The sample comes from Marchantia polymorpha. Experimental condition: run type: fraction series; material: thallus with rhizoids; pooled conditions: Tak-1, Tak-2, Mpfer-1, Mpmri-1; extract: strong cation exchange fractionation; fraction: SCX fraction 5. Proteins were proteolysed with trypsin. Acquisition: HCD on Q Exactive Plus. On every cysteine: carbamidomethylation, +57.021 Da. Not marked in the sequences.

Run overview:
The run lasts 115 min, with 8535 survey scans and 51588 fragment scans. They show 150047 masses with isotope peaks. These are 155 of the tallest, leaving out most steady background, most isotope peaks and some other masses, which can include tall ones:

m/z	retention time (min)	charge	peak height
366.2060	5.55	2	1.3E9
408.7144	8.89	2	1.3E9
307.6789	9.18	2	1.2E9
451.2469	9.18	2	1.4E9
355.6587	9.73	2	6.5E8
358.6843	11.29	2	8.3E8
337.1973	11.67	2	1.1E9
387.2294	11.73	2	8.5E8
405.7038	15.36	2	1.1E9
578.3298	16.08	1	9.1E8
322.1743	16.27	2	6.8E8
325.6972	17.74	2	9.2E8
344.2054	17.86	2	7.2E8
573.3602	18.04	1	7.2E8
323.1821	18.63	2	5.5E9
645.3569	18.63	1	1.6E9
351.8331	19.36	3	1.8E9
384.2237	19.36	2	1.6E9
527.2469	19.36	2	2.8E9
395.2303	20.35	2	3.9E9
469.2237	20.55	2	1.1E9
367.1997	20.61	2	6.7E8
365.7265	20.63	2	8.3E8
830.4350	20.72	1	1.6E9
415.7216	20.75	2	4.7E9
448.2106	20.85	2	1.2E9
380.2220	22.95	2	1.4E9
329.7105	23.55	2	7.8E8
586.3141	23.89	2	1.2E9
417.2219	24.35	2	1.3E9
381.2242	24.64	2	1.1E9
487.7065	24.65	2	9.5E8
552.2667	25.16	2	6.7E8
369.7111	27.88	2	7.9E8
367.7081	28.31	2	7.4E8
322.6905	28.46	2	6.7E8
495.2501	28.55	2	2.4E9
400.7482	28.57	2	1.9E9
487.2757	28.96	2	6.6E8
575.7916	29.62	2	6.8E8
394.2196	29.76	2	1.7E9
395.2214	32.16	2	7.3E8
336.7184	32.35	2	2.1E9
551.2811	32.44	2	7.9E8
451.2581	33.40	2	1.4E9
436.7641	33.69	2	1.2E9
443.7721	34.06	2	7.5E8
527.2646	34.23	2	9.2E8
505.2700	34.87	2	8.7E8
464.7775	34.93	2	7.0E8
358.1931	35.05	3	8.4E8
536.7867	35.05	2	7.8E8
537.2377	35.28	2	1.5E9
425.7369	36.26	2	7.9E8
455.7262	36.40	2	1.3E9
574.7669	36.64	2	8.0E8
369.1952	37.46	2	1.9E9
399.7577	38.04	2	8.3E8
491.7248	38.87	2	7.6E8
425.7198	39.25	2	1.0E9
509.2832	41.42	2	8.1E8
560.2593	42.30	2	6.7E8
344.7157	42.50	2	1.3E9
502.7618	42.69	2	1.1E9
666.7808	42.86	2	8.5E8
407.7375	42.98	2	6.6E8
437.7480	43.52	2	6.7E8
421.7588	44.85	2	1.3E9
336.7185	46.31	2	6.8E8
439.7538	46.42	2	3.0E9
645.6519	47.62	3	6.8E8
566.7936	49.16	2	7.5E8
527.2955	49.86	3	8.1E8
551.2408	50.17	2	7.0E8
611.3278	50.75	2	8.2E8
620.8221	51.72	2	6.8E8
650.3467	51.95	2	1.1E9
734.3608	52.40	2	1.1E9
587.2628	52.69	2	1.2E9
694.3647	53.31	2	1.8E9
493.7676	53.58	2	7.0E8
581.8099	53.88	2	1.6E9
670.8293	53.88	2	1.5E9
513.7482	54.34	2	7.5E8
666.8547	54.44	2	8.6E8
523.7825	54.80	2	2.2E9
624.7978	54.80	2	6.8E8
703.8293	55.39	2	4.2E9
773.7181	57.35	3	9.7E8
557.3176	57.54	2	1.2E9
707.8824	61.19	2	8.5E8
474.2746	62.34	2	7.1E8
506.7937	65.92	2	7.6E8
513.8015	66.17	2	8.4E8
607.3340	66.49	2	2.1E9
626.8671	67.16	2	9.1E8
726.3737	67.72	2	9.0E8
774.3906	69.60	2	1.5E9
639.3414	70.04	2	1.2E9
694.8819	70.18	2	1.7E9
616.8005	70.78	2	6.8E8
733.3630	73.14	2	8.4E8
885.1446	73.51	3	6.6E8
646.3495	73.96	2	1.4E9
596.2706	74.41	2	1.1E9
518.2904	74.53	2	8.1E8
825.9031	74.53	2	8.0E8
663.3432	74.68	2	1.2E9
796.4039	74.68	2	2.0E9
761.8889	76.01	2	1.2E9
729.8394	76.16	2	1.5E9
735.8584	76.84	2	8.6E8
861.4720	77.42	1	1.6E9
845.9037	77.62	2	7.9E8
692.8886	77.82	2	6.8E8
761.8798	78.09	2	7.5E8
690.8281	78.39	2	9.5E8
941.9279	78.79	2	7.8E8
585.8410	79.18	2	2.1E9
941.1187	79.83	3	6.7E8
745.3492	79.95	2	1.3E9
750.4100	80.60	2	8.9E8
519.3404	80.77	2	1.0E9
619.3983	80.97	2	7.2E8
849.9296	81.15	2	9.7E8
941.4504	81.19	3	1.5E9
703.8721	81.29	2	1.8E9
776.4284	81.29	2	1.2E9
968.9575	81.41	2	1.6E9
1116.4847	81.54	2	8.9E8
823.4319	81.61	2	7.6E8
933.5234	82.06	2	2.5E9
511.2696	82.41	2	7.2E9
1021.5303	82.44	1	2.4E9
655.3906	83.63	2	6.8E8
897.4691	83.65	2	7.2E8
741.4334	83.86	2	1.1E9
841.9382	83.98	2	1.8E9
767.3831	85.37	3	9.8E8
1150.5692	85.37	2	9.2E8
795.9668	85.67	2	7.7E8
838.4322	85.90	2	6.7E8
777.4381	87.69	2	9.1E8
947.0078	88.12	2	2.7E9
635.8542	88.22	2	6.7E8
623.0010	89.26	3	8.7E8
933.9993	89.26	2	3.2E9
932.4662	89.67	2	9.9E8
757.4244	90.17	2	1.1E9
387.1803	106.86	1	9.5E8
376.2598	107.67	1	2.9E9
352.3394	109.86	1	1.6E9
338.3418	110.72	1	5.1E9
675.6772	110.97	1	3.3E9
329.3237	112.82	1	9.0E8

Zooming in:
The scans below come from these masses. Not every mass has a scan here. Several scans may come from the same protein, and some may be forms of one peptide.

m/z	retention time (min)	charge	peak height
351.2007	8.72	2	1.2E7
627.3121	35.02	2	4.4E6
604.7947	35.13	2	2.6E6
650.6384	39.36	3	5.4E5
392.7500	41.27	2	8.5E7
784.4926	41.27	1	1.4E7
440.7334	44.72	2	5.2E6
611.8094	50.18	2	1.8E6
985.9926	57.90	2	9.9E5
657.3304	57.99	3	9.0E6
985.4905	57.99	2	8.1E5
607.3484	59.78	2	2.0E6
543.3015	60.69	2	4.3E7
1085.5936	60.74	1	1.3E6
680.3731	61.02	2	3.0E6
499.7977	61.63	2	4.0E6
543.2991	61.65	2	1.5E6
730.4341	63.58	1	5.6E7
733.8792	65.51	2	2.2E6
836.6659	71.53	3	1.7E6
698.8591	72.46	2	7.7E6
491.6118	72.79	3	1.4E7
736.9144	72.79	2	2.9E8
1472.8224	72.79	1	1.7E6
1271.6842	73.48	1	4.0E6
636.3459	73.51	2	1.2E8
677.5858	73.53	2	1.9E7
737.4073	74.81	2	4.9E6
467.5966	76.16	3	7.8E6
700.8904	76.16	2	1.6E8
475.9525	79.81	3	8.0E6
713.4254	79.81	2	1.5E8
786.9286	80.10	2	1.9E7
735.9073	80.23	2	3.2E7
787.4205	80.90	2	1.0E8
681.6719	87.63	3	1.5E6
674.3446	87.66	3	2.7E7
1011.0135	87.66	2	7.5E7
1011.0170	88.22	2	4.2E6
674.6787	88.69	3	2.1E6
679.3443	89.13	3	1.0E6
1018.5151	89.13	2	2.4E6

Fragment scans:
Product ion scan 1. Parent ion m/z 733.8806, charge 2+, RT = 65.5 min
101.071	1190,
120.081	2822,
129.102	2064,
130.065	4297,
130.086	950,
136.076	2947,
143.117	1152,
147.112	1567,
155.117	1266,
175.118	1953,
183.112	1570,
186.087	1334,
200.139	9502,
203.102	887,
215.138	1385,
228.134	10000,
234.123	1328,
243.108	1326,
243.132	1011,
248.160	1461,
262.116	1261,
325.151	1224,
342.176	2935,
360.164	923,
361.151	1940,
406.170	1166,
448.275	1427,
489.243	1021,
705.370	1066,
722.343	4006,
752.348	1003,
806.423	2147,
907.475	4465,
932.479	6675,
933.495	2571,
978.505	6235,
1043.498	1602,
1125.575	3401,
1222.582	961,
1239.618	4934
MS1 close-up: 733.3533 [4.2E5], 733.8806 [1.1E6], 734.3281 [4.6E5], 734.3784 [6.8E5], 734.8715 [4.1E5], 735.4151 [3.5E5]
Candidate: NLNFATTQESLTK
Posterior probability: 0.99
From: RRM domain-containing protein (AXG93_3825s1190, A0A176W8B6)
Fragment annotation: 101.071 (Q immonium), 120.081 (F immonium), 129.102 (y1-H2O), 130.086 (y1-NH3), 147.112 (y1), 200.139 (a2), 203.102 (TT internal), 215.138 (LT internal), 228.134 (b2), 234.123 (NF-CO internal), 248.160 (y2), 262.116 (NF internal), 325.151 (b3-NH3), 342.176 (b3), 448.275 (y4), 489.243 (b4), 705.370 (y6), 806.423 (y7), 907.475 (y8), 978.505 (y9), 1125.575 (y10), 1222.582 (y11-NH3), 1239.618 (y11)

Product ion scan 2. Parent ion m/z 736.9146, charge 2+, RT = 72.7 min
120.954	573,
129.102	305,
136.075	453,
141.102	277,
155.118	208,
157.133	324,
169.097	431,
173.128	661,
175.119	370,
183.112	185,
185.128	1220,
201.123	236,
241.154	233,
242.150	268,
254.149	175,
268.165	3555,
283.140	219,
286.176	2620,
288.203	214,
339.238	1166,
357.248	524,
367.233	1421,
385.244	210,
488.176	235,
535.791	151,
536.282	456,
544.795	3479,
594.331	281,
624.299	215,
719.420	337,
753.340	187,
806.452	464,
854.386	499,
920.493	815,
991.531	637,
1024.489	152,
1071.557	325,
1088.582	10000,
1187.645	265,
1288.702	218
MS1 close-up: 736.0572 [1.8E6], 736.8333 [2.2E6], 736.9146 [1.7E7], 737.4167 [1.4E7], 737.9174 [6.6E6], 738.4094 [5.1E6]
Candidate: LATVPANSGQFVIR
Posterior probability: 0.99
From: FAS1 domain-containing protein (AXG93_4587s1020, A0A176WN94)
Fragment annotation: 141.102 (PA-CO internal), 157.133 (a2), 169.097 (PA internal), 173.128 (TV-CO internal), 175.119 (y1), 183.112 (TV-H2O internal), 185.128 (b2), 201.123 (TV internal), 268.165 (b3-H2O), 283.140 (PAN internal), 286.176 (b3), 288.203 (y2), 357.248 (a4), 367.233 (b4-H2O), 385.244 (b4), 535.791 (y10-H2O++), 536.282 (y10-NH3++), 544.795 (y10++), 594.331 (y11++), 719.420 (y6), 806.452 (y7), 920.493 (y8), 991.531 (y9), 1071.557 (y10-NH3), 1088.582 (y10), 1187.645 (y11), 1288.702 (y12)

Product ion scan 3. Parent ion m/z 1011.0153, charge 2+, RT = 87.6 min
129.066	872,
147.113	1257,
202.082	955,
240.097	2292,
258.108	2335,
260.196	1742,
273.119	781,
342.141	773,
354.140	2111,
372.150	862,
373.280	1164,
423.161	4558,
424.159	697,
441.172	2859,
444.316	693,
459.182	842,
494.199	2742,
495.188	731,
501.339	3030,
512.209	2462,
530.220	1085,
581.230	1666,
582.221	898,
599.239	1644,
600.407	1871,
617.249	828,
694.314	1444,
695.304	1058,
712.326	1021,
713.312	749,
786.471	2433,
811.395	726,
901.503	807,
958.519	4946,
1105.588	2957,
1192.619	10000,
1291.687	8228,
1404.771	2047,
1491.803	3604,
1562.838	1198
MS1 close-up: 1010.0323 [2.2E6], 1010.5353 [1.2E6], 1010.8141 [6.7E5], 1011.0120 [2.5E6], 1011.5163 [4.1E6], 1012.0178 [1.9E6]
Candidate: EQNSASIVSFGDGEVGAILK
Posterior probability: 0.99
From: Uncharacterized protein (AXG93_2912s1050, A0A176WIU7)
Fragment annotation: 129.066 (GA internal), 147.113 (y1), 202.082 (NS internal), 240.097 (b2-H2O), 258.108 (b2), 260.196 (y2), 273.119 (NSA internal), 354.140 (b3-H2O), 372.150 (b3), 373.280 (y3), 441.172 (b4-H2O), 444.316 (y4), 459.182 (b4), 501.339 (y5), 512.209 (b5-H2O), 530.220 (b5), 599.239 (b6-H2O), 600.407 (y6), 617.249 (b6), 712.326 (b7-H2O), 713.312 (b7-NH3), 786.471 (y8), 811.395 (b8-H2O), 901.503 (y9), 958.519 (y10), 1105.588 (y11), 1192.619 (y12), 1291.687 (y13), 1404.771 (y14), 1491.803 (y15), 1562.838 (y16)

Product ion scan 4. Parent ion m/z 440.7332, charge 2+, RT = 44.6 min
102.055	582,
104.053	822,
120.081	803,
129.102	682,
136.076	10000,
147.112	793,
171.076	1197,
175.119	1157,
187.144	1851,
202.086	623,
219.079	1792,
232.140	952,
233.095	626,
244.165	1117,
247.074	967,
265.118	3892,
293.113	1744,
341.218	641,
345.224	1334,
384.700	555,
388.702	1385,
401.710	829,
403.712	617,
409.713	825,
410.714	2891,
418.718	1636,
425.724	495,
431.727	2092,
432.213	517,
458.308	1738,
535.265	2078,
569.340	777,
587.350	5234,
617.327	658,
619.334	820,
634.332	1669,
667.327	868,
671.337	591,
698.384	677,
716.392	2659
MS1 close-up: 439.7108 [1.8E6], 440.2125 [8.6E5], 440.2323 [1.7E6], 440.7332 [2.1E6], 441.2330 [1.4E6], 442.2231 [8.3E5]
Candidate: unknown

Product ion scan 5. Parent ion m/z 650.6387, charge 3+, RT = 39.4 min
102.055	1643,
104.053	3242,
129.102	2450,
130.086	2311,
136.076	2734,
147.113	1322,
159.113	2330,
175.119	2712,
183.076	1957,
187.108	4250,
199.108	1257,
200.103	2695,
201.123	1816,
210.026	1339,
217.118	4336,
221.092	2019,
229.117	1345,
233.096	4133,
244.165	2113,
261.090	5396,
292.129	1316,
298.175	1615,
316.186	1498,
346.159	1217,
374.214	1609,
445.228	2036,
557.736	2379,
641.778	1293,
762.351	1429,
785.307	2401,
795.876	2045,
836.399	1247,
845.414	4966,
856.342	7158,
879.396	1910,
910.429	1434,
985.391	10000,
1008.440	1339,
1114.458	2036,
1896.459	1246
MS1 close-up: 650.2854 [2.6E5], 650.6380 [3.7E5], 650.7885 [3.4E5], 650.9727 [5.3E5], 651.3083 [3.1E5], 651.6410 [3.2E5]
Candidate: MEVEEDEKDDIVKNEK
Posterior probability: 0.60
From: RRM domain-containing protein (AXG93_3825s1190, A0A176W8B6), if the peptide is right
Fragment annotation: 102.055 (E immonium), 104.053 (M immonium), 129.102 (y1-H2O), 130.086 (y1-NH3), 147.113 (y1), 233.096 (a2), 261.090 (b2), 795.876 (y13++), 836.399 (y14-H2O++), 845.414 (y14++)

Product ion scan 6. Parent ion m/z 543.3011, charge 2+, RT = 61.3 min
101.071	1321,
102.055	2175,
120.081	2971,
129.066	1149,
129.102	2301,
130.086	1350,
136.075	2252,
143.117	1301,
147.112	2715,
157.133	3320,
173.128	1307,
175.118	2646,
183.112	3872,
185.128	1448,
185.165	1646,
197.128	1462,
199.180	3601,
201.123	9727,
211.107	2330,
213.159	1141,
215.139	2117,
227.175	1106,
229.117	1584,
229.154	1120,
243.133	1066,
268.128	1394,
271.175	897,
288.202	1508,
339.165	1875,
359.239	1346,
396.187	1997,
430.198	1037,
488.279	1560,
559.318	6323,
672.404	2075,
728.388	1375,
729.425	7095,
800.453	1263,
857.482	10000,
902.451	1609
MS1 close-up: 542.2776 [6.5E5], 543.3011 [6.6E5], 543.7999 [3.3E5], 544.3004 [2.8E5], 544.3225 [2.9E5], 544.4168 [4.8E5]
Candidate: EVGAGLAEAIR
Posterior probability: 0.99
From: NADP-dependent oxidoreductase domain-containing protein (AXG93_369s1180, A0A176VSL3)
Fragment annotation: 101.071 (GA-CO internal), 102.055 (a1), 129.066 (GA internal), 157.133 (LA-CO internal), 175.118 (y1), 185.128 (LA internal), 201.123 (a2), 211.107 (b2-H2O), 229.117 (b2), 268.128 (b3-H2O), 271.175 (y2-NH3), 288.202 (y2), 339.165 (b4-H2O), 359.239 (y3), 396.187 (b5-H2O), 488.279 (y4), 559.318 (y5), 672.404 (y6), 729.425 (y7), 800.453 (y8), 857.482 (y9)

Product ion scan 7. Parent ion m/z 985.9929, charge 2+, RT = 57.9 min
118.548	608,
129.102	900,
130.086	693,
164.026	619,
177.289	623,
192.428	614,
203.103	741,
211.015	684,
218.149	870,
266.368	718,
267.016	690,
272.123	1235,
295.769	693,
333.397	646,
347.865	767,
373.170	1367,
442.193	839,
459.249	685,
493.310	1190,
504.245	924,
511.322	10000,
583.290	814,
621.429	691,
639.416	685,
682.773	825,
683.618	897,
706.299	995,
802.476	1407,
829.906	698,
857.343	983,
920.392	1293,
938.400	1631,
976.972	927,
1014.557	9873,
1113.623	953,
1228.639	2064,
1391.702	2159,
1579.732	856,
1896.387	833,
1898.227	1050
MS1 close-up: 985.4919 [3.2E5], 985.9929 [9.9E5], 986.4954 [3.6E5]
Candidate: TTSTSTYDVPDYKPPVAK selected as M+1
Posterior probability: 0.99
From: Galactosyl transferase GMA12/MNN10 family protein (AXG93_4079s1060, A0A176VTF4)
Fragment annotation: 129.102 (y1-H2O), 130.086 (y1-NH3), 203.103 (b2), 218.149 (y2), 272.123 (b3-H2O), 373.170 (b4-H2O), 504.245 (PDYK internal), 511.322 (y5), 639.416 (y6), 802.476 (y7), 857.343 (b8), 938.400 (b9-H2O), 976.972 (precursor-NH3++), 1014.557 (y9), 1113.623 (y10), 1228.639 (y11), 1391.702 (y12)

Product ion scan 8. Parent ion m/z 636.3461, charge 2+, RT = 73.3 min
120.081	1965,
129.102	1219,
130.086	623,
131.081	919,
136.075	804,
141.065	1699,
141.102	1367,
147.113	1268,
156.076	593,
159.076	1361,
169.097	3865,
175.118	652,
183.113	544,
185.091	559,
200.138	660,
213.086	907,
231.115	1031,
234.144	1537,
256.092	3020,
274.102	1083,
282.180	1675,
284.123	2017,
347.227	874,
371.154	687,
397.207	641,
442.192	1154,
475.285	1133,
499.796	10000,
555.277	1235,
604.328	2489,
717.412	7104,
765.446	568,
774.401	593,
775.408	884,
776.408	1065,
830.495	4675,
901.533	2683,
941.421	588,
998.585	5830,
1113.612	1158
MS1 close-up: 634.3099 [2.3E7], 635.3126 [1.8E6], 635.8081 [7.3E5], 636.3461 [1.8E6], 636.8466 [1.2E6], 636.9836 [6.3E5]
Candidate: ASDPAILEQLSK
Posterior probability: 0.99
From: Uncharacterized protein (AXG93_2912s1050, A0A176WIU7)
Fragment annotation: 129.102 (y1-H2O), 130.086 (y1-NH3), 131.081 (a2), 141.065 (b2-H2O), 141.102 (PA-CO internal), 147.113 (y1), 159.076 (b2), 169.097 (PA internal), 185.091 (DP-CO internal), 213.086 (DP internal), 234.144 (y2), 256.092 (b3-H2O), 274.102 (b3), 282.180 (PAI internal), 284.123 (DPA internal), 347.227 (y3), 371.154 (b4), 397.207 (DPAI internal), 442.192 (b5), 475.285 (y4), 499.796 (y9++), 555.277 (b6), 604.328 (y5), 717.412 (y6), 830.495 (y7), 901.533 (y8), 998.585 (y9), 1113.612 (y10)

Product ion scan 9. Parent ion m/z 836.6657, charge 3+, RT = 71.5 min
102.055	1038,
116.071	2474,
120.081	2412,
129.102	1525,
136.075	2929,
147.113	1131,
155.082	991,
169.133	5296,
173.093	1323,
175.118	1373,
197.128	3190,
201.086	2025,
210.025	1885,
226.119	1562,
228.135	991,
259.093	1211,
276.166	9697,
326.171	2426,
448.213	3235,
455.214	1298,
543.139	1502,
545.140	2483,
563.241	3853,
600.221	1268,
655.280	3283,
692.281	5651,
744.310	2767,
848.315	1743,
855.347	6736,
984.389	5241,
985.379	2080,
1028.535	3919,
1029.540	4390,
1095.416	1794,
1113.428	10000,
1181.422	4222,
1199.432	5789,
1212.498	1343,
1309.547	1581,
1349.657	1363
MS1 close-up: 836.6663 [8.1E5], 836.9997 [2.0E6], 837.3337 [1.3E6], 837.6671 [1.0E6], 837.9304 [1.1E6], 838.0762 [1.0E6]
Candidate: EAFDKCDMSDPVEEYEDGDTR
Posterior probability: 0.99
From: Phytocyanin domain-containing protein (Mp_5g00140, A0AAF6BDC1)
Fragment annotation: 102.055 (a1), 120.081 (F immonium), 136.075 (Y immonium), 169.133 (PV-CO internal), 173.093 (a2), 175.118 (y1), 197.128 (PV internal), 201.086 (b2), 259.093 (EE internal), 276.166 (y2), 326.171 (PVE internal), 448.213 (y4), 455.214 (PVEE internal), 563.241 (y5), 600.221 (b10++), 655.280 (y11++), 692.281 (y6), 848.315 (b7-H2O), 855.347 (y7), 984.389 (y8), 1095.416 (y9-H2O), 1113.428 (y9), 1181.422 (b10-H2O), 1199.432 (b10), 1212.498 (y10), 1309.547 (y11)

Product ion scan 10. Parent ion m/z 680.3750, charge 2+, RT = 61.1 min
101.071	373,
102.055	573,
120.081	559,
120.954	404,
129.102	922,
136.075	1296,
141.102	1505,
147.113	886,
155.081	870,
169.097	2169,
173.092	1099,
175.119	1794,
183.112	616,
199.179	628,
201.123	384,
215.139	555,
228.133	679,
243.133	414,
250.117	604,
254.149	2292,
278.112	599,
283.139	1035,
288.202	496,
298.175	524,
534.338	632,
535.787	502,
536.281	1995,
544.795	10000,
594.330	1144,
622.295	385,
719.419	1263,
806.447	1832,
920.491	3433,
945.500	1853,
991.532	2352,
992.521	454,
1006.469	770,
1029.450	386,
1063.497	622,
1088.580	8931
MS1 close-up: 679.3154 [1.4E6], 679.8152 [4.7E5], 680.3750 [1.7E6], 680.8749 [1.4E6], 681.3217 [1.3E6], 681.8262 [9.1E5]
Against scan 2, this peptide measures about 113.08 Da lighter. Shared peaks include scan 2's y2, y6, y7, y8, y9, y10, y10++ and y11++. Moved by the same mass: scan 2's b3 to 173.092 (b2 here).
Candidate: ATVPANSGQFVIR
Posterior probability: 0.99
From: FAS1 domain-containing protein (AXG93_4587s1020, A0A176WN94)
Fragment annotation: 101.071 (Q immonium), 120.081 (F immonium), 141.102 (PA-CO internal), 155.081 (b2-H2O), 169.097 (PA internal), 173.092 (b2), 175.119 (y1), 183.112 (TV-H2O internal), 201.123 (TV internal), 254.149 (b3-H2O), 283.139 (PAN internal), 288.202 (y2), 298.175 (TVP internal), 534.338 (y4), 535.787 (y10-H2O++), 536.281 (b6-H2O), 544.795 (y10++), 594.330 (y11++), 719.419 (y6), 806.447 (y7), 920.491 (y8), 991.532 (y9), 1088.580 (y10)

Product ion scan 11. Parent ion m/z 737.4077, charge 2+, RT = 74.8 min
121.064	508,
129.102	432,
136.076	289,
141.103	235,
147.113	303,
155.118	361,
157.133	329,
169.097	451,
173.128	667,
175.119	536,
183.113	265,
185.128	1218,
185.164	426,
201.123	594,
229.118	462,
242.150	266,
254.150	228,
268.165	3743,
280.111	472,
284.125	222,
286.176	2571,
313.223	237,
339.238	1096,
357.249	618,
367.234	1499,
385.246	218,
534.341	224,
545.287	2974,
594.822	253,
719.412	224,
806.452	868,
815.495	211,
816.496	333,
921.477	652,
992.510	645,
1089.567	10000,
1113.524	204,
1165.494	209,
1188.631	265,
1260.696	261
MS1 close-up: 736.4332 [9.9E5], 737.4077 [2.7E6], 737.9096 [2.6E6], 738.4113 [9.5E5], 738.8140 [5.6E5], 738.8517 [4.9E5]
Relative to scan 2, the neutral mass is about 0.99 Da heavier. Shared peaks include scan 2's b2, b3, b4, y1, y6 and y7. Moved by the same mass, divided by the ion's charge: that scan's y8 to 921.477, y9 to 992.510, y10 to 1089.567, y10++ to 545.287, y11 to 1188.631.
Candidate: LATVPAN[+0.9840]SGQFVIR
Posterior probability: 0.99
From: FAS1 domain-containing protein (AXG93_4587s1020, A0A176WN94)
Fragment annotation: 141.103 (PA-CO internal), 157.133 (a2), 169.097 (PA internal), 173.128 (TV-CO internal), 175.119 (y1), 183.113 (TV-H2O internal), 185.128 (b2), 201.123 (TV internal), 268.165 (b3-H2O), 284.125 (PAN[+0.9840] internal), 286.176 (b3), 357.249 (a4), 367.234 (b4-H2O), 385.246 (b4), 534.341 (y4), 545.287 (y10++), 594.822 (y11++), 719.412 (y6), 806.452 (y7), 921.477 (y8), 992.510 (y9), 1089.567 (y10), 1188.631 (y11)

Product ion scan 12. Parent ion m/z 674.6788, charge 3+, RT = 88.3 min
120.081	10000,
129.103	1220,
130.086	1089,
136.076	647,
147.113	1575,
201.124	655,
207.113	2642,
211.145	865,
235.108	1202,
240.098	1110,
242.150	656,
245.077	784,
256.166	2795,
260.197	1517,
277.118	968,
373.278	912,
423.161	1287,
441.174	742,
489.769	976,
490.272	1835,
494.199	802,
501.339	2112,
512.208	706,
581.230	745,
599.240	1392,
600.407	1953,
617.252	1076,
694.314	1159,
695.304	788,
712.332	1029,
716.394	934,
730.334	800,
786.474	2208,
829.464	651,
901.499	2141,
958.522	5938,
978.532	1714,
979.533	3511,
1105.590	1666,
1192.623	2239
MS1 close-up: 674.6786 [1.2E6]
Candidate: EQNSASIVSFGDGEVGAILK selected as M+1
Posterior probability: 0.99
From: Uncharacterized protein (AXG93_2912s1050, A0A176WIU7)
Fragment annotation: 120.081 (F immonium), 129.103 (y1-H2O), 130.086 (y1-NH3), 147.113 (y1), 201.124 (SI internal), 207.113 (SF-CO internal), 235.108 (SF internal), 240.098 (b2-H2O), 242.150 (GAI internal), 260.197 (y2), 373.278 (y3), 441.174 (b4-H2O), 501.339 (y5), 512.208 (b5-H2O), 599.240 (b6-H2O), 600.407 (y6), 617.252 (b6), 712.332 (b7-H2O), 730.334 (b7), 786.474 (y8), 901.499 (y9), 958.522 (y10), 1105.590 (y11), 1192.623 (y12)

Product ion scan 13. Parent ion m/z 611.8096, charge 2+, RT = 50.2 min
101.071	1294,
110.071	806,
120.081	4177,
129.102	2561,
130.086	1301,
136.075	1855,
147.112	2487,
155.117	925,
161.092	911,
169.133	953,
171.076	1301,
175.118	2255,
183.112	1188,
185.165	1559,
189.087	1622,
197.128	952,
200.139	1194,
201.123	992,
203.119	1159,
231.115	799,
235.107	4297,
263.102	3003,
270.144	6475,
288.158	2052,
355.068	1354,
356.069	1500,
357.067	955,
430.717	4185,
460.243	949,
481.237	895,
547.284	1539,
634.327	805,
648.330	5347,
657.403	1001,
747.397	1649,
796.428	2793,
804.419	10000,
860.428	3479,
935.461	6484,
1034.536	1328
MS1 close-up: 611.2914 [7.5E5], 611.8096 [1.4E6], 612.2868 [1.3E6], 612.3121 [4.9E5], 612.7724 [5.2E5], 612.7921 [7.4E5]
Candidate: STVMGVTSQ[+0.9840]VGR
Posterior probability: 0.95
From: FAS1 domain-containing protein (AXG93_4587s1020, A0A176WN94)
Fragment annotation: 161.092 (a2), 171.076 (b2-H2O), 175.118 (y1), 183.112 (TV-H2O internal), 189.087 (b2), 201.123 (TV internal), 203.119 (VM-CO internal), 231.115 (VM internal), 270.144 (b3-H2O), 288.158 (b3), 547.284 (y5), 648.330 (y6), 747.397 (y7), 804.419 (y8), 935.461 (y9), 1034.536 (y10)

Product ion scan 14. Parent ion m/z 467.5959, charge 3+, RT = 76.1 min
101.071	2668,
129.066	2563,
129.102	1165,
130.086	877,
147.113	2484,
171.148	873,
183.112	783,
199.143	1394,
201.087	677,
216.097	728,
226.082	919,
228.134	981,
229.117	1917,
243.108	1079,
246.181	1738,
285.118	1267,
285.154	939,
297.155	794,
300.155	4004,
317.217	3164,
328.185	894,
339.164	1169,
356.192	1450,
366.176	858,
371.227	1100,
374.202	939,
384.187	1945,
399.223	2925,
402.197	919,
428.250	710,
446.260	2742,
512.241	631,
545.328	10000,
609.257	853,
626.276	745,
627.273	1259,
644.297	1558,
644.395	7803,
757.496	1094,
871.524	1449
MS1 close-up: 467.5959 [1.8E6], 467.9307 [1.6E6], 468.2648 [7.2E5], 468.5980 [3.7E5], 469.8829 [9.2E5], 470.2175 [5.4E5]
Candidate: AGSSVQNLVVEAVK
Posterior probability: 0.99
From: NADP-dependent oxidoreductase domain-containing protein (AXG93_369s1180, A0A176VSL3)
Fragment annotation: 101.071 (a2), 129.066 (b2), 129.102 (y1-H2O), 130.086 (y1-NH3), 147.113 (y1), 171.148 (VV-CO internal), 199.143 (VV internal), 201.087 (EA internal), 216.097 (b3), 228.134 (VQ internal), 229.117 (VE internal), 243.108 (QN internal), 246.181 (y2), 285.118 (b4-H2O), 300.155 (VEA internal), 317.217 (y3), 328.185 (VVE internal), 356.192 (QNL internal), 374.202 (a5), 384.187 (b5-H2O), 399.223 (VVEA internal), 402.197 (b5), 428.250 (y4-H2O), 446.260 (y4), 512.241 (b6-H2O), 545.328 (y5), 627.273 (b7-NH3), 644.297 (b7), 644.395 (y6), 871.524 (y8)

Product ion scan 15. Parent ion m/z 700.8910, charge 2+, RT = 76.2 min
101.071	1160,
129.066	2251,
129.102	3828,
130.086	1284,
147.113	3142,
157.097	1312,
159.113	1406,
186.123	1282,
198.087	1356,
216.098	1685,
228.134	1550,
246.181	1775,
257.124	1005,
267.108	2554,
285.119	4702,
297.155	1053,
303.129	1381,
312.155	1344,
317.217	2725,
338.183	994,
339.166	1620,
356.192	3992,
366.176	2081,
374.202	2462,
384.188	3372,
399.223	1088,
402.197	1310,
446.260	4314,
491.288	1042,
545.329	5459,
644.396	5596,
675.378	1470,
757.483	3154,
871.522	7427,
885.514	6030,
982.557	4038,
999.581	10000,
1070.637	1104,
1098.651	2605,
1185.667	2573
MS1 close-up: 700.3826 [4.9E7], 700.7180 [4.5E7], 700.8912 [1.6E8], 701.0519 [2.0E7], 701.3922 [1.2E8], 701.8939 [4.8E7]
The same neutral mass as scan 14, at another charge and at about the same time. Shared peaks include scan 14's b5, y1, y2, y3, y4, y5, y6 and y8.
Candidate: AGSSVQNLVVEAVK
Posterior probability: 0.99
From: NADP-dependent oxidoreductase domain-containing protein (AXG93_369s1180, A0A176VSL3)
Fragment annotation: 101.071 (a2), 129.066 (b2), 129.102 (y1-H2O), 130.086 (y1-NH3), 147.113 (y1), 198.087 (b3-H2O), 216.098 (b3), 228.134 (VQ internal), 246.181 (y2), 285.119 (b4-H2O), 303.129 (b4), 317.217 (y3), 356.192 (QNL internal), 374.202 (a5), 384.188 (b5-H2O), 399.223 (VVEA internal), 402.197 (b5), 446.260 (y4), 491.288 (y9-H2O++), 545.329 (y5), 644.396 (y6), 757.483 (y7), 871.522 (y8), 982.557 (y9-NH3), 999.581 (y9), 1098.651 (y10)

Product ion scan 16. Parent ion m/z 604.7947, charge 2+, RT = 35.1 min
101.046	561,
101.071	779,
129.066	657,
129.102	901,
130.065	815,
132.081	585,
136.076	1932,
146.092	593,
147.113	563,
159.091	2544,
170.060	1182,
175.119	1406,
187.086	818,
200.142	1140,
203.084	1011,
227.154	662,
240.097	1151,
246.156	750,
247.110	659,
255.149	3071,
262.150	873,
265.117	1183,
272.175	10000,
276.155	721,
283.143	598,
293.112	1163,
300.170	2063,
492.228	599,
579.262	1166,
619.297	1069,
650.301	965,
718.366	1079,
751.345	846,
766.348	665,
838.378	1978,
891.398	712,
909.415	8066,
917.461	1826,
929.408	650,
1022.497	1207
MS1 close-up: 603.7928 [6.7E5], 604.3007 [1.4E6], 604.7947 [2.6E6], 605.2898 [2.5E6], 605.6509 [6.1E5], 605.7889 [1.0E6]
Candidate: WIASTASTDEK
Posterior probability: 0.99
From: Bms1-type G domain-containing protein (AXG93_1502s1430, A0A176WEM2)
Fragment annotation: 129.102 (y1-H2O), 147.113 (y1), 159.091 (W immonium), 272.175 (a2), 276.155 (y2), 300.170 (b2), 492.228 (y4), 579.262 (y5), 650.301 (y6), 751.345 (y7), 838.378 (y8), 891.398 (y9-H2O), 909.415 (y9), 1022.497 (y10)

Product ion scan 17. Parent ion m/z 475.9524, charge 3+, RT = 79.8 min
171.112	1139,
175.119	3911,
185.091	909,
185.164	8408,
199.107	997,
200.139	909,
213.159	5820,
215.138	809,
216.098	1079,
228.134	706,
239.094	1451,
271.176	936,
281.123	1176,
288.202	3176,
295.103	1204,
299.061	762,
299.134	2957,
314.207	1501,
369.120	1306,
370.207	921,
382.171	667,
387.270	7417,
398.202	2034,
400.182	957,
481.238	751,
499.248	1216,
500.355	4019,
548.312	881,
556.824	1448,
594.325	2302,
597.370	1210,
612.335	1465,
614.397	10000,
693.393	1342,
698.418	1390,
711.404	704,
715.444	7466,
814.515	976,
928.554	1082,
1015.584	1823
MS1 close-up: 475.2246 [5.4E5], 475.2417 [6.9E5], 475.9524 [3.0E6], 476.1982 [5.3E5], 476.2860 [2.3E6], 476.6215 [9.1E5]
Candidate: VLTPSNVTNIVIR
Posterior probability: 0.99
From: FAS1 domain-containing protein (AXG93_4587s1020, A0A176WN94)
Fragment annotation: 171.112 (TP-CO internal), 175.119 (y1), 185.091 (PS internal), 185.164 (a2), 199.107 (TP internal), 200.139 (NI-CO internal), 213.159 (b2), 215.138 (LT internal), 216.098 (TN internal), 228.134 (NI internal), 271.176 (y2-NH3), 281.123 (PSN-H2O internal), 288.202 (y2), 299.134 (PSN internal), 314.207 (b3), 387.270 (y3), 398.202 (PSNV internal), 400.182 (TPSN internal), 499.248 (PSNVT internal), 500.355 (y4), 548.312 (y10-NH3++), 556.824 (y10++), 594.325 (b6-H2O), 597.370 (y5-NH3), 612.335 (b6), 614.397 (y5), 693.393 (b7-H2O), 698.418 (y6-NH3), 711.404 (b7), 715.444 (y6), 814.515 (y7), 928.554 (y8), 1015.584 (y9)

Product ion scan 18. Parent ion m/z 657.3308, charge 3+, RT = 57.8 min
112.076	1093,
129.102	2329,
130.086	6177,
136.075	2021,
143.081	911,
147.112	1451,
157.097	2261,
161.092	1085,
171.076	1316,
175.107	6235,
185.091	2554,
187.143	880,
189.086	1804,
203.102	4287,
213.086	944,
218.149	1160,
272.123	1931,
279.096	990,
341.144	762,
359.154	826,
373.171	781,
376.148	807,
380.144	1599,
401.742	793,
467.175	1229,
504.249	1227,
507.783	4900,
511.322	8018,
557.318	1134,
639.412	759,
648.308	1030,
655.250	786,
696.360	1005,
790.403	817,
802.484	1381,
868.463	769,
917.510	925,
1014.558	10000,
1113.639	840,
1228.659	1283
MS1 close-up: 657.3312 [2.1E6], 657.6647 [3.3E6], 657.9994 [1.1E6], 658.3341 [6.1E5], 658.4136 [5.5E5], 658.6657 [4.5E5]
Candidate: TTSTSTYDVPDYKPPVAK
Posterior probability: 0.99
From: Galactosyl transferase GMA12/MNN10 family protein (AXG93_4079s1060, A0A176VTF4)
Fragment annotation: 129.102 (y1-H2O), 130.086 (y1-NH3), 136.075 (Y immonium), 147.112 (y1), 161.092 (TS-CO internal), 171.076 (TS-H2O internal), 175.107 (a2), 185.091 (b2-H2O), 189.086 (TS internal), 203.102 (b2), 213.086 (PD internal), 218.149 (y2), 272.123 (b3-H2O), 279.096 (YD internal), 373.171 (b4-H2O), 376.148 (PDY internal), 380.144 (TYD internal), 401.742 (y7++), 467.175 (STYD internal), 507.783 (y9++), 511.322 (y5), 557.318 (y10++), 639.412 (y6), 696.360 (y12++), 790.403 (y14++), 802.484 (y7), 917.510 (y8), 1014.558 (y9), 1113.639 (y10), 1228.659 (y11)

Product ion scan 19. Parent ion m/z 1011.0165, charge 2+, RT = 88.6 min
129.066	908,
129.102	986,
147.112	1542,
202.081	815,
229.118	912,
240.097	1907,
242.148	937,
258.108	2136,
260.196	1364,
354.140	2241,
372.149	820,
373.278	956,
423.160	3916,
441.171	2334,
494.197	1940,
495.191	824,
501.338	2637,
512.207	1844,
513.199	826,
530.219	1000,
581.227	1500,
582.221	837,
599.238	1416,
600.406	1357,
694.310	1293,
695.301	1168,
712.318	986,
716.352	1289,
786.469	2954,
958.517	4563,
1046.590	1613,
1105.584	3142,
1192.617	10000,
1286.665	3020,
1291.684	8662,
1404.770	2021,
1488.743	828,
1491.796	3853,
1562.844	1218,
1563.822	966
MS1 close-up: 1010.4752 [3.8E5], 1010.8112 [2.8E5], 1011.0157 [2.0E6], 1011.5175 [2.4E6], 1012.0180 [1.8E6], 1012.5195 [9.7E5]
The same precursor as scan 3. The peaks in common include that scan's y8, y10, y11, y12, y13, y14, y15 and y16.
Candidate: EQNSASIVSFGDGEVGAILK
Posterior probability: 0.99
From: Uncharacterized protein (AXG93_2912s1050, A0A176WIU7)
Fragment annotation: 129.066 (GA internal), 129.102 (y1-H2O), 147.112 (y1), 202.081 (NS internal), 229.118 (EV internal), 240.097 (b2-H2O), 242.148 (GAI internal), 258.108 (b2), 260.196 (y2), 354.140 (b3-H2O), 372.149 (b3), 373.278 (y3), 441.171 (b4-H2O), 501.338 (y5), 512.207 (b5-H2O), 530.219 (b5), 599.238 (b6-H2O), 600.406 (y6), 712.318 (b7-H2O), 786.469 (y8), 958.517 (y10), 1105.584 (y11), 1192.617 (y12), 1291.684 (y13), 1404.770 (y14), 1491.796 (y15), 1562.844 (y16)

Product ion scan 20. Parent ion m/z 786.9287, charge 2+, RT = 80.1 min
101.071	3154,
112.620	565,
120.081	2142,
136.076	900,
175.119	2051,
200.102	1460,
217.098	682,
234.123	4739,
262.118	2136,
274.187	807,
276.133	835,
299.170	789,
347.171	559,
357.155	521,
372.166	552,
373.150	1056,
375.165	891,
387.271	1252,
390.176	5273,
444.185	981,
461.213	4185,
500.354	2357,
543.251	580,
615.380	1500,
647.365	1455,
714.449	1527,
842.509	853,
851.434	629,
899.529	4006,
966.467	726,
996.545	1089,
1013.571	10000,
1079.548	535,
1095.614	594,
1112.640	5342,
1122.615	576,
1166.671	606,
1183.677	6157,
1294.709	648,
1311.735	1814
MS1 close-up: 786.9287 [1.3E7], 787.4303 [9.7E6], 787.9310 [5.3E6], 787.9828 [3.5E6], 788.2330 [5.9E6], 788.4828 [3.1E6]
Candidate: NFQAVNGQVDLLVR
Posterior probability: 0.99
From: FAS1 domain-containing protein (AXG93_4587s1020, A0A176WN94)
Fragment annotation: 101.071 (Q immonium), 120.081 (F immonium), 175.119 (y1), 200.102 (QA internal), 234.123 (a2), 262.118 (b2), 274.187 (y2), 276.133 (FQ internal), 299.170 (QAV internal), 347.171 (FQA internal), 372.166 (b3-H2O), 373.150 (b3-NH3), 387.271 (y3), 390.176 (b3), 444.185 (b4-NH3), 461.213 (b4), 500.354 (y4), 543.251 (b5-NH3), 615.380 (y5), 647.365 (y12-H2O++), 714.449 (y6), 842.509 (y7), 899.529 (y8), 996.545 (y9-NH3), 1013.571 (y9), 1095.614 (y10-NH3), 1112.640 (y10), 1183.677 (y11), 1294.709 (y12-NH3), 1311.735 (y12)

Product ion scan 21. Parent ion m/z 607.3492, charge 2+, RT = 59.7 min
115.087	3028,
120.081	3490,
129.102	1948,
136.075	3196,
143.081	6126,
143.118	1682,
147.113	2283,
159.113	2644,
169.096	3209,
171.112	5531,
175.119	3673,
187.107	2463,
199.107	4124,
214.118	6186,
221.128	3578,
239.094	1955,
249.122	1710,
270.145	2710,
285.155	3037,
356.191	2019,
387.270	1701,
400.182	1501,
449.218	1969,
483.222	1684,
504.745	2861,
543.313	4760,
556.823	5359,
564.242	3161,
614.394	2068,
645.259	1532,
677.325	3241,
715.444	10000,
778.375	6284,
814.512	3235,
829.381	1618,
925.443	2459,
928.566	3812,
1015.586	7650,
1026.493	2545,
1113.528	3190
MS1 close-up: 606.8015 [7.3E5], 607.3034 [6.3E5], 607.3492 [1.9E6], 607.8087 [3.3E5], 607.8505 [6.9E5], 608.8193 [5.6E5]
Relative to scan 17, the neutral mass is about 212.15 Da lighter. Shared peaks include scan 17's y1, y3, y5, y6, y7, y9 and y10++. Shifted by that mass: that scan's b6 to 400.182 (b4 here).
Candidate: TPSNVTNIVIR
Posterior probability: 0.99
From: FAS1 domain-containing protein (AXG93_4587s1020, A0A176WN94)
Fragment annotation: 171.112 (a2), 175.119 (y1), 199.107 (b2), 387.270 (y3), 400.182 (b4), 556.823 (y10++), 614.394 (y5), 715.444 (y6), 814.512 (y7), 1015.586 (y9)

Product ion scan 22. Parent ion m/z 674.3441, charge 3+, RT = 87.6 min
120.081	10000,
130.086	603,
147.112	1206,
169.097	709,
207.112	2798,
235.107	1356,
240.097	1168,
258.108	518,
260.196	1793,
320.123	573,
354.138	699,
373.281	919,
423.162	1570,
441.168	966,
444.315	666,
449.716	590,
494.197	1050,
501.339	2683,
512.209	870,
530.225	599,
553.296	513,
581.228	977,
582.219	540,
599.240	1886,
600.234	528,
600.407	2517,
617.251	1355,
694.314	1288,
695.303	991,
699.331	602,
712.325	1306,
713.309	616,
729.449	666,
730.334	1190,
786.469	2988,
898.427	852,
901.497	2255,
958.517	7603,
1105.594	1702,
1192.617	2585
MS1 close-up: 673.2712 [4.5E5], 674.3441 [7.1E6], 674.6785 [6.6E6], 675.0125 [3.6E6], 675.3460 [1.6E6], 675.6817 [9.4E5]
The same neutral mass as scan 3, in a different charge state and at about the same time. Shared peaks include that scan's y4, y5, y6, y8, y9, y10, y11 and y12.
Candidate: EQNSASIVSFGDGEVGAILK
Posterior probability: 0.99
From: Uncharacterized protein (AXG93_2912s1050, A0A176WIU7)
Fragment annotation: 120.081 (F immonium), 130.086 (y1-NH3), 147.112 (y1), 207.112 (SF-CO internal), 235.107 (SF internal), 240.097 (b2-H2O), 258.108 (b2), 260.196 (y2), 320.123 (FGD internal), 354.138 (b3-H2O), 373.281 (y3), 441.168 (b4-H2O), 444.315 (y4), 501.339 (y5), 512.209 (b5-H2O), 553.296 (y11++), 599.240 (b6-H2O), 600.407 (y6), 617.251 (b6), 712.325 (b7-H2O), 713.309 (b7-NH3), 729.449 (y7), 730.334 (b7), 786.469 (y8), 898.427 (b9-H2O), 901.497 (y9), 958.517 (y10), 1105.594 (y11), 1192.617 (y12)

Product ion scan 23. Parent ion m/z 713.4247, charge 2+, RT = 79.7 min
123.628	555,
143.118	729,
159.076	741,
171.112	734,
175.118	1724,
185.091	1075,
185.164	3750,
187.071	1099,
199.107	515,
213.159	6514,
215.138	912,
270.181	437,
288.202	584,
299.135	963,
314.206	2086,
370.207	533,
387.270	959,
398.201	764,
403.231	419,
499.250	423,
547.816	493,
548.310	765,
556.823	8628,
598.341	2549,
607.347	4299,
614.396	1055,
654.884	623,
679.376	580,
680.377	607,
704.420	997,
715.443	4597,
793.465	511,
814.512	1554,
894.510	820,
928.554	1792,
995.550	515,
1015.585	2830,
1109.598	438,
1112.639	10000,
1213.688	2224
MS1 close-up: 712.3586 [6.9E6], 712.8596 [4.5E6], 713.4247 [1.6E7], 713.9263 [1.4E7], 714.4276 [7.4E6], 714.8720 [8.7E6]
The same neutral mass as scan 17, at another charge and at about the same time. Recurring here: scan 17's y2, y3, y5, y6, y7, y8, y9 and y10++.
Candidate: VLTPSNVTNIVIR
Posterior probability: 0.99
From: FAS1 domain-containing protein (AXG93_4587s1020, A0A176WN94)
Fragment annotation: 171.112 (TP-CO internal), 175.118 (y1), 185.091 (PS internal), 185.164 (a2), 199.107 (TP internal), 213.159 (b2), 215.138 (LT internal), 288.202 (y2), 299.135 (PSN internal), 314.206 (b3), 387.270 (y3), 398.201 (PSNV internal), 499.250 (PSNVT internal), 547.816 (y10-H2O++), 548.310 (y10-NH3++), 556.823 (y10++), 598.341 (y11-H2O++), 607.347 (y11++), 614.396 (y5), 654.884 (y12-H2O++), 704.420 (precursor-H2O++), 715.443 (y6), 814.512 (y7), 928.554 (y8), 1015.585 (y9), 1112.639 (y10), 1213.688 (y11)

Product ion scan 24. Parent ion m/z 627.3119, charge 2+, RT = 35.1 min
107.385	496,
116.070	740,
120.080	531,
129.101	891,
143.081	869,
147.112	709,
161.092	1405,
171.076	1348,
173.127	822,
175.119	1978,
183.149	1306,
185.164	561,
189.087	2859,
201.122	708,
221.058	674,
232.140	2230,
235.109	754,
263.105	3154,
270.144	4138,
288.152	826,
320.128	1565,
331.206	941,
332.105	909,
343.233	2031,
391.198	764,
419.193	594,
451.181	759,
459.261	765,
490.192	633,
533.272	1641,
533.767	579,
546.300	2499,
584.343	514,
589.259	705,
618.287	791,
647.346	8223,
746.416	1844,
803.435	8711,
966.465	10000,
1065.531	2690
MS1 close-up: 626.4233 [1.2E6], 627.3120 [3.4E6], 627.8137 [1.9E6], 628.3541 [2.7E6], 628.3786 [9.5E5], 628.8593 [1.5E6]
Compared with scan 13, the neutral mass is about 31.00 Da heavier. Recurring here: scan 13's b2, b3 and y1. Shifted by that mass: scan 13's y9 to 966.465, y10 to 1065.531.
Candidate: STVM[+31.9898]GVTSQVGR
Posterior probability: 0.90
From: FAS1 domain-containing protein (AXG93_4587s1020, A0A176WN94)
Fragment annotation: 161.092 (a2), 171.076 (b2-H2O), 173.127 (TV-CO internal), 175.119 (y1), 189.087 (b2), 201.122 (TV internal), 221.058 (M[+31.9898]G internal), 232.140 (y2), 235.109 (VM[+31.9898]-CO internal), 263.105 (VM[+31.9898] internal), 270.144 (b3-H2O), 288.152 (b3), 320.128 (VM[+31.9898]G internal), 331.206 (y3), 419.193 (VM[+31.9898]GV internal), 451.181 (b4), 459.261 (y4), 490.192 (b5-H2O), 533.272 (y10++), 546.300 (y5), 589.259 (b6-H2O), 647.346 (y6), 746.416 (y7), 803.435 (y8), 966.465 (y9), 1065.531 (y10)

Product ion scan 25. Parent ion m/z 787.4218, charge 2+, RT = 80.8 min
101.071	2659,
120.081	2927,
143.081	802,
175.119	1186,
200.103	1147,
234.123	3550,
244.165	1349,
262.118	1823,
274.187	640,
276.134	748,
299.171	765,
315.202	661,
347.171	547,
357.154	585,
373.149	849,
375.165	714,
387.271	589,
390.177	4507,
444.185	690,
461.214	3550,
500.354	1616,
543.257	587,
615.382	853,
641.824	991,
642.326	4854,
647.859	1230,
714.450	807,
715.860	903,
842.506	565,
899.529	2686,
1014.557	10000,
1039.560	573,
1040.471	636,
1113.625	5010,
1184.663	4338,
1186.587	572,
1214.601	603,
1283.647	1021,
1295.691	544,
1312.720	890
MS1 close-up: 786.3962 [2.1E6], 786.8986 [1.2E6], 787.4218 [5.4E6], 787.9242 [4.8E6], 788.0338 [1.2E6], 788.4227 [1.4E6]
Compared with scan 20, this peptide measures about 0.99 Da heavier. Recurring here: that scan's y1, y2, y3, y4, y5, y6, y7 and y8. Moved by the same mass: scan 20's y9 to 1014.557, y10 to 1113.625, y11 to 1184.663, y12 to 1312.720.
Candidate: NFQAVN[+0.9840]GQVDLLVR
Posterior probability: 0.99
From: FAS1 domain-containing protein (AXG93_4587s1020, A0A176WN94)
Fragment annotation: 101.071 (Q immonium), 120.081 (F immonium), 175.119 (y1), 200.103 (QA internal), 234.123 (a2), 262.118 (b2), 274.187 (y2), 276.134 (FQ internal), 299.171 (QAV internal), 347.171 (FQA internal), 373.149 (b3-NH3), 387.271 (y3), 390.177 (b3), 444.185 (b4-NH3), 461.214 (b4), 500.354 (y4), 543.257 (b5-NH3), 615.382 (y5), 647.859 (y12-H2O++), 714.450 (y6), 842.506 (y7), 899.529 (y8), 1014.557 (y9), 1113.625 (y10), 1184.663 (y11), 1295.691 (y12-NH3), 1312.720 (y12)

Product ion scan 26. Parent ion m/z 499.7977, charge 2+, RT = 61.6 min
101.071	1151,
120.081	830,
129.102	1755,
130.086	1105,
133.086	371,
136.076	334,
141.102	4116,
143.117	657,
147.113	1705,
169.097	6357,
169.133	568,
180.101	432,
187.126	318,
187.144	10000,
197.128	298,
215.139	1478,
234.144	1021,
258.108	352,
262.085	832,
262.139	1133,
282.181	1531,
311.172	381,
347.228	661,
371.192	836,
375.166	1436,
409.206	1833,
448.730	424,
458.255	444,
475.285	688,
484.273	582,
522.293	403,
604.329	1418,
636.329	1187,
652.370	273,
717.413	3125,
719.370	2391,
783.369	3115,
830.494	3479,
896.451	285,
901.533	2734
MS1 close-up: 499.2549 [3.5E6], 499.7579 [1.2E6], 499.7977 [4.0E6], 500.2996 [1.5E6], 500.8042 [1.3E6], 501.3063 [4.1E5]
Against scan 8, the neutral mass is about 273.10 Da lighter. Recurring here: that scan's y1, y2, y3, y4, y5, y6, y7 and y8. Shifted by that mass: scan 8's b5 to 169.097 (b2 here), b6 to 282.181 (b3 here).
Candidate: PAILEQLSK
Posterior probability: 0.99
From: Uncharacterized protein (AXG93_2912s1050, A0A176WIU7)
Fragment annotation: 101.071 (Q immonium), 129.102 (y1-H2O), 130.086 (y1-NH3), 141.102 (a2), 147.113 (y1), 169.097 (b2), 234.144 (y2), 258.108 (EQ internal), 282.181 (b3), 347.228 (y3), 371.192 (LEQ internal), 475.285 (y4), 484.273 (ILEQ internal), 604.329 (y5), 652.370 (b6), 717.413 (y6), 830.494 (y7), 901.533 (y8)

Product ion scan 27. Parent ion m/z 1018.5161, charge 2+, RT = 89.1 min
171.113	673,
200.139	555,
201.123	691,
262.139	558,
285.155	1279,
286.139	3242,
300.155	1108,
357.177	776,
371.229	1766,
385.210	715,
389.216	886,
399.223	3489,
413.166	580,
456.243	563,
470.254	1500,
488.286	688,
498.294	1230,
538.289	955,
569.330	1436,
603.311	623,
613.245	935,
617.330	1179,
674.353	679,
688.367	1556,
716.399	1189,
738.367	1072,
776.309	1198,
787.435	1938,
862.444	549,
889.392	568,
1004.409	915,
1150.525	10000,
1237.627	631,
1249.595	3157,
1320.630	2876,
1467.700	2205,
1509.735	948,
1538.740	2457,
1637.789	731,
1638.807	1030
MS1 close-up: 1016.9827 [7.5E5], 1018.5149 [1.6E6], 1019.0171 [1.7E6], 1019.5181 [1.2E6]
Candidate: VADIVAFAVPAEDAEYIDK
Posterior probability: 0.99
From: Bms1-type G domain-containing protein (AXG93_1502s1430, A0A176WEM2)
Fragment annotation: 171.113 (b2), 262.139 (y2), 286.139 (b3), 300.155 (ADI internal), 371.229 (a4), 389.216 (VAFA internal), 399.223 (b4), 413.166 (PAED internal), 498.294 (b5), 538.289 (y4), 569.330 (b6), 613.245 (PAEDAE internal), 716.399 (b7), 738.367 (y6), 787.435 (b8), 1150.525 (y10), 1249.595 (y11), 1320.630 (y12), 1467.700 (y13), 1538.740 (y14)

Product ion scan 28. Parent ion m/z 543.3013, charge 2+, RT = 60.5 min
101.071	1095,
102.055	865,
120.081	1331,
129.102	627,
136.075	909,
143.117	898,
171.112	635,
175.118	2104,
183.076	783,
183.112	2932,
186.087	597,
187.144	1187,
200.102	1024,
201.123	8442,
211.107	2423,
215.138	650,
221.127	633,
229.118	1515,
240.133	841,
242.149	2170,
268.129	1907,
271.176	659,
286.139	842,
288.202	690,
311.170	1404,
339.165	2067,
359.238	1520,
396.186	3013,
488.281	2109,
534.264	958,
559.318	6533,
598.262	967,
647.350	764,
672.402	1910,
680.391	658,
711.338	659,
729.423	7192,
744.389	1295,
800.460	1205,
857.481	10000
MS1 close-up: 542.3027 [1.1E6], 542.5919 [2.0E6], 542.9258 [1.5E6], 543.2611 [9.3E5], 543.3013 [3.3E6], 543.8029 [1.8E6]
Same precursor as scan 6. Recurring here: that scan's y2, y3, y4, y5, y6, y7, y8 and y9.
Candidate: EVGAGLAEAIR
Posterior probability: 0.99
From: NADP-dependent oxidoreductase domain-containing protein (AXG93_369s1180, A0A176VSL3)
Fragment annotation: 102.055 (a1), 143.117 (GL-CO internal), 171.112 (GL internal), 175.118 (y1), 186.087 (GAG internal), 201.123 (a2), 211.107 (b2-H2O), 229.118 (b2), 242.149 (AGL internal), 268.129 (b3-H2O), 271.176 (y2-NH3), 286.139 (b3), 288.202 (y2), 339.165 (b4-H2O), 359.238 (y3), 396.186 (b5-H2O), 488.281 (y4), 559.318 (y5), 672.402 (y6), 729.423 (y7), 800.460 (y8), 857.481 (y9)

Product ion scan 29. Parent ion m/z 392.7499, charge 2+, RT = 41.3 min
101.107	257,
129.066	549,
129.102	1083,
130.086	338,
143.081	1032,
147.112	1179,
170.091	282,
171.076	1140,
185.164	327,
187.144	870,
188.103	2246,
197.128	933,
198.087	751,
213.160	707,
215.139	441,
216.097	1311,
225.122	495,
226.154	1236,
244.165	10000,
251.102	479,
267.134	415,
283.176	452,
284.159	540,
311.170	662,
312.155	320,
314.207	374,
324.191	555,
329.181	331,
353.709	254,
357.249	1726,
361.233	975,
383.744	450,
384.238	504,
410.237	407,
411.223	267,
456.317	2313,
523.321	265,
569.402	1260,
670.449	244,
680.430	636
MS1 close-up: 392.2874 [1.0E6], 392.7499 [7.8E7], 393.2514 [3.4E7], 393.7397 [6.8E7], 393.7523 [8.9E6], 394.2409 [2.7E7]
Candidate: NTIVIPK
Posterior probability: 0.99
From: NADP-dependent oxidoreductase domain-containing protein (AXG93_369s1180, A0A176VSL3)
Fragment annotation: 101.107 (K immonium), 129.102 (y1-H2O), 130.086 (y1-NH3), 147.112 (y1), 185.164 (IV-CO internal), 187.144 (TI-CO internal), 188.103 (a2), 197.128 (TI-H2O internal), 198.087 (b2-H2O), 213.160 (IV internal), 215.139 (TI internal), 216.097 (b2), 226.154 (y2-H2O), 244.165 (y2), 311.170 (b3-H2O), 312.155 (b3-NH3), 314.207 (TIV internal), 329.181 (b3), 357.249 (y3), 383.744 (precursor-H2O++), 384.238 (precursor-NH3++), 410.237 (b4-H2O), 411.223 (b4-NH3), 456.317 (y4), 523.321 (b5-H2O), 569.402 (y5), 670.449 (y6)

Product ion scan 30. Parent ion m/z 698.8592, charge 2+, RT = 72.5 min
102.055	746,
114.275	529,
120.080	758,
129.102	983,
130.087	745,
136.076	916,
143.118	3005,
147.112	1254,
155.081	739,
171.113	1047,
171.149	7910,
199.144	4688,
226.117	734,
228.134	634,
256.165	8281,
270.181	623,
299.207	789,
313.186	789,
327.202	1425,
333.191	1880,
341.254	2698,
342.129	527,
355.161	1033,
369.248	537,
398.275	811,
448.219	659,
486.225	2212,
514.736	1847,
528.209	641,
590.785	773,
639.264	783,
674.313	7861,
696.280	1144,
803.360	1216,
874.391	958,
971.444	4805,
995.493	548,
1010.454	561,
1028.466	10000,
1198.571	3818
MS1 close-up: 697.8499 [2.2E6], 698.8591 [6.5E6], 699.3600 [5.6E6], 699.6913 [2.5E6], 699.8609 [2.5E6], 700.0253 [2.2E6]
Candidate: VVGIGPAEPEDWK
Posterior probability: 0.99
From: FAD dependent oxidoreductase domain-containing protein (AXG93_4343s1310, A0A176VU83)
Fragment annotation: 102.055 (E immonium), 129.102 (y1-H2O), 130.087 (y1-NH3), 143.118 (GI-CO internal), 147.112 (y1), 155.081 (GP internal), 171.113 (GI internal), 171.149 (a2), 199.144 (b2), 226.117 (GPA internal), 228.134 (GIG internal), 256.165 (b3), 270.181 (VGI internal), 327.202 (VGIG internal), 333.191 (y2), 341.254 (a4), 342.129 (PED internal), 355.161 (GPAE internal), 369.248 (b4), 448.219 (y3), 486.225 (y8++), 514.736 (y9++), 528.209 (PEDW internal), 590.785 (y11-H2O++), 639.264 (PAEPED internal), 674.313 (y5), 803.360 (y6), 874.391 (y7), 971.444 (y8), 1010.454 (y9-H2O), 1028.466 (y9), 1198.571 (y11)

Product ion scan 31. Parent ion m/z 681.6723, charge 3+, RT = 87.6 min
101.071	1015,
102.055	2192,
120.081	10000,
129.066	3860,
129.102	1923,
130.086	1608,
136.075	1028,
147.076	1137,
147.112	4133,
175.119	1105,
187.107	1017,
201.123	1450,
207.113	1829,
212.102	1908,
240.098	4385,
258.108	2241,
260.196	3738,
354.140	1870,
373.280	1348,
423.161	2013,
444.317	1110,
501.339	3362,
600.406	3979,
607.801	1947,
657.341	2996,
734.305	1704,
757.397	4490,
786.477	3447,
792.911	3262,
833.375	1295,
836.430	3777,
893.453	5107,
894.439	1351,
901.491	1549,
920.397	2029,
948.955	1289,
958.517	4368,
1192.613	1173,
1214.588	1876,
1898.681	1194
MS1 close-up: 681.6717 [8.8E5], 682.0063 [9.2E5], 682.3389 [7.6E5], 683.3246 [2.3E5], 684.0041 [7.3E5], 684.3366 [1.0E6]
Candidate: no reliable match

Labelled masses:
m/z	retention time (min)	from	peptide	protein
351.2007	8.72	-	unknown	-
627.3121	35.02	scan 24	STVM[+31.9898]GVTSQVGR	FAS1 domain-containing protein (A0A176WN94)
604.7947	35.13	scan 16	WIASTASTDEK	Bms1-type G domain-containing protein (A0A176WEM2)
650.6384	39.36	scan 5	MEVEEDEKDDIVKNEK (uncertain)	RRM domain-containing protein (A0A176W8B6), if the peptide is right
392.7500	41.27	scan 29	NTIVIPK	NADP-dependent oxidoreductase domain-containing protein (A0A176VSL3)
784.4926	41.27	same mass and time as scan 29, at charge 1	NTIVIPK	NADP-dependent oxidoreductase domain-containing protein (A0A176VSL3)
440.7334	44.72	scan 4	unknown	-
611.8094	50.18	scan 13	STVMGVTSQ[+0.9840]VGR	FAS1 domain-containing protein (A0A176WN94)
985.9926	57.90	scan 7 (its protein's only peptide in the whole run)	TTSTSTYDVPDYKPPVAK selected as M+1	Galactosyl transferase GMA12/MNN10 family protein (A0A176VTF4) (rests on one peptide)
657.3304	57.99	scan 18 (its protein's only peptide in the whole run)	TTSTSTYDVPDYKPPVAK	Galactosyl transferase GMA12/MNN10 family protein (A0A176VTF4) (rests on one peptide)
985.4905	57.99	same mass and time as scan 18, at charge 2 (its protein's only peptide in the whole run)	TTSTSTYDVPDYKPPVAK	Galactosyl transferase GMA12/MNN10 family protein (A0A176VTF4) (rests on one peptide)
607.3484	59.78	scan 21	TPSNVTNIVIR	FAS1 domain-containing protein (A0A176WN94)
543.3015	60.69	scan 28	EVGAGLAEAIR	NADP-dependent oxidoreductase domain-containing protein (A0A176VSL3)
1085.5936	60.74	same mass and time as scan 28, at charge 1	EVGAGLAEAIR	NADP-dependent oxidoreductase domain-containing protein (A0A176VSL3)
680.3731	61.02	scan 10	ATVPANSGQFVIR	FAS1 domain-containing protein (A0A176WN94)
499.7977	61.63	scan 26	PAILEQLSK	Uncharacterized protein (A0A176WIU7)
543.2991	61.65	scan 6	EVGAGLAEAIR	NADP-dependent oxidoreductase domain-containing protein (A0A176VSL3)
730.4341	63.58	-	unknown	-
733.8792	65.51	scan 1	NLNFATTQESLTK	RRM domain-containing protein (A0A176W8B6)
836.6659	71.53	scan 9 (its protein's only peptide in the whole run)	EAFDKCDMSDPVEEYEDGDTR	Phytocyanin domain-containing protein (A0AAF6BDC1) (rests on one peptide)
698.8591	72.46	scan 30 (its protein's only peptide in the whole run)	VVGIGPAEPEDWK	FAD dependent oxidoreductase domain-containing protein (A0A176VU83) (rests on one peptide)
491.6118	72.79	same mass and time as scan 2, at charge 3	LATVPANSGQFVIR	FAS1 domain-containing protein (A0A176WN94)
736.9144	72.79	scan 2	LATVPANSGQFVIR	FAS1 domain-containing protein (A0A176WN94)
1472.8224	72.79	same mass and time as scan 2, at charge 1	LATVPANSGQFVIR	FAS1 domain-containing protein (A0A176WN94)
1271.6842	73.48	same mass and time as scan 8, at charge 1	ASDPAILEQLSK	Uncharacterized protein (A0A176WIU7)
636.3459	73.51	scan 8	ASDPAILEQLSK	Uncharacterized protein (A0A176WIU7)
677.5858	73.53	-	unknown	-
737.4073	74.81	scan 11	LATVPAN[+0.9840]SGQFVIR	FAS1 domain-containing protein (A0A176WN94)
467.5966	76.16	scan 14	AGSSVQNLVVEAVK	NADP-dependent oxidoreductase domain-containing protein (A0A176VSL3)
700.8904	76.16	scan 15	AGSSVQNLVVEAVK	NADP-dependent oxidoreductase domain-containing protein (A0A176VSL3)
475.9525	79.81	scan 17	VLTPSNVTNIVIR	FAS1 domain-containing protein (A0A176WN94)
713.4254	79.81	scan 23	VLTPSNVTNIVIR	FAS1 domain-containing protein (A0A176WN94)
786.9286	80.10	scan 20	NFQAVNGQVDLLVR	FAS1 domain-containing protein (A0A176WN94)
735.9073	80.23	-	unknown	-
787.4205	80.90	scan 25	NFQAVN[+0.9840]GQVDLLVR	FAS1 domain-containing protein (A0A176WN94)
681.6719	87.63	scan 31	unknown	-
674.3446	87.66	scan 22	EQNSASIVSFGDGEVGAILK	Uncharacterized protein (A0A176WIU7)
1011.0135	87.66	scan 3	EQNSASIVSFGDGEVGAILK	Uncharacterized protein (A0A176WIU7)
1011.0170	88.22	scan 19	EQNSASIVSFGDGEVGAILK	Uncharacterized protein (A0A176WIU7)
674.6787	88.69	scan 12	EQNSASIVSFGDGEVGAILK selected as M+1	Uncharacterized protein (A0A176WIU7)
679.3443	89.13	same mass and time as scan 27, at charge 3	VADIVAFAVPAEDAEYIDK	Bms1-type G domain-containing protein (A0A176WEM2)
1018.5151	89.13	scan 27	VADIVAFAVPAEDAEYIDK	Bms1-type G domain-containing protein (A0A176WEM2)

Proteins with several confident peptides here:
- Scans 2, 10, 11, 13, 17, 20, 21, 23, 24 and 25: 6 peptides of FAS1 domain-containing protein (AXG93_4587s1020, A0A176WN94). These scans cover residues 60-112 of its 153 residues.
- Scans 3, 8, 12, 19, 22 and 26: 3 peptides of Uncharacterized protein (AXG93_2912s1050, A0A176WIU7). These scans cover residues 175-194 and 225-236 of its 299 residues.
- Scans 6, 14, 15, 28 and 29: 3 peptides of NADP-dependent oxidoreductase domain-containing protein (AXG93_369s1180, A0A176VSL3). These scans cover residues 24-37, 54-64 and 257-263 of its 311 residues.
- Scans 16 and 27: 2 peptides of Bms1-type G domain-containing protein (AXG93_1502s1430, A0A176WEM2). These scans cover residues 103-113 and 167-185 of its 807 residues.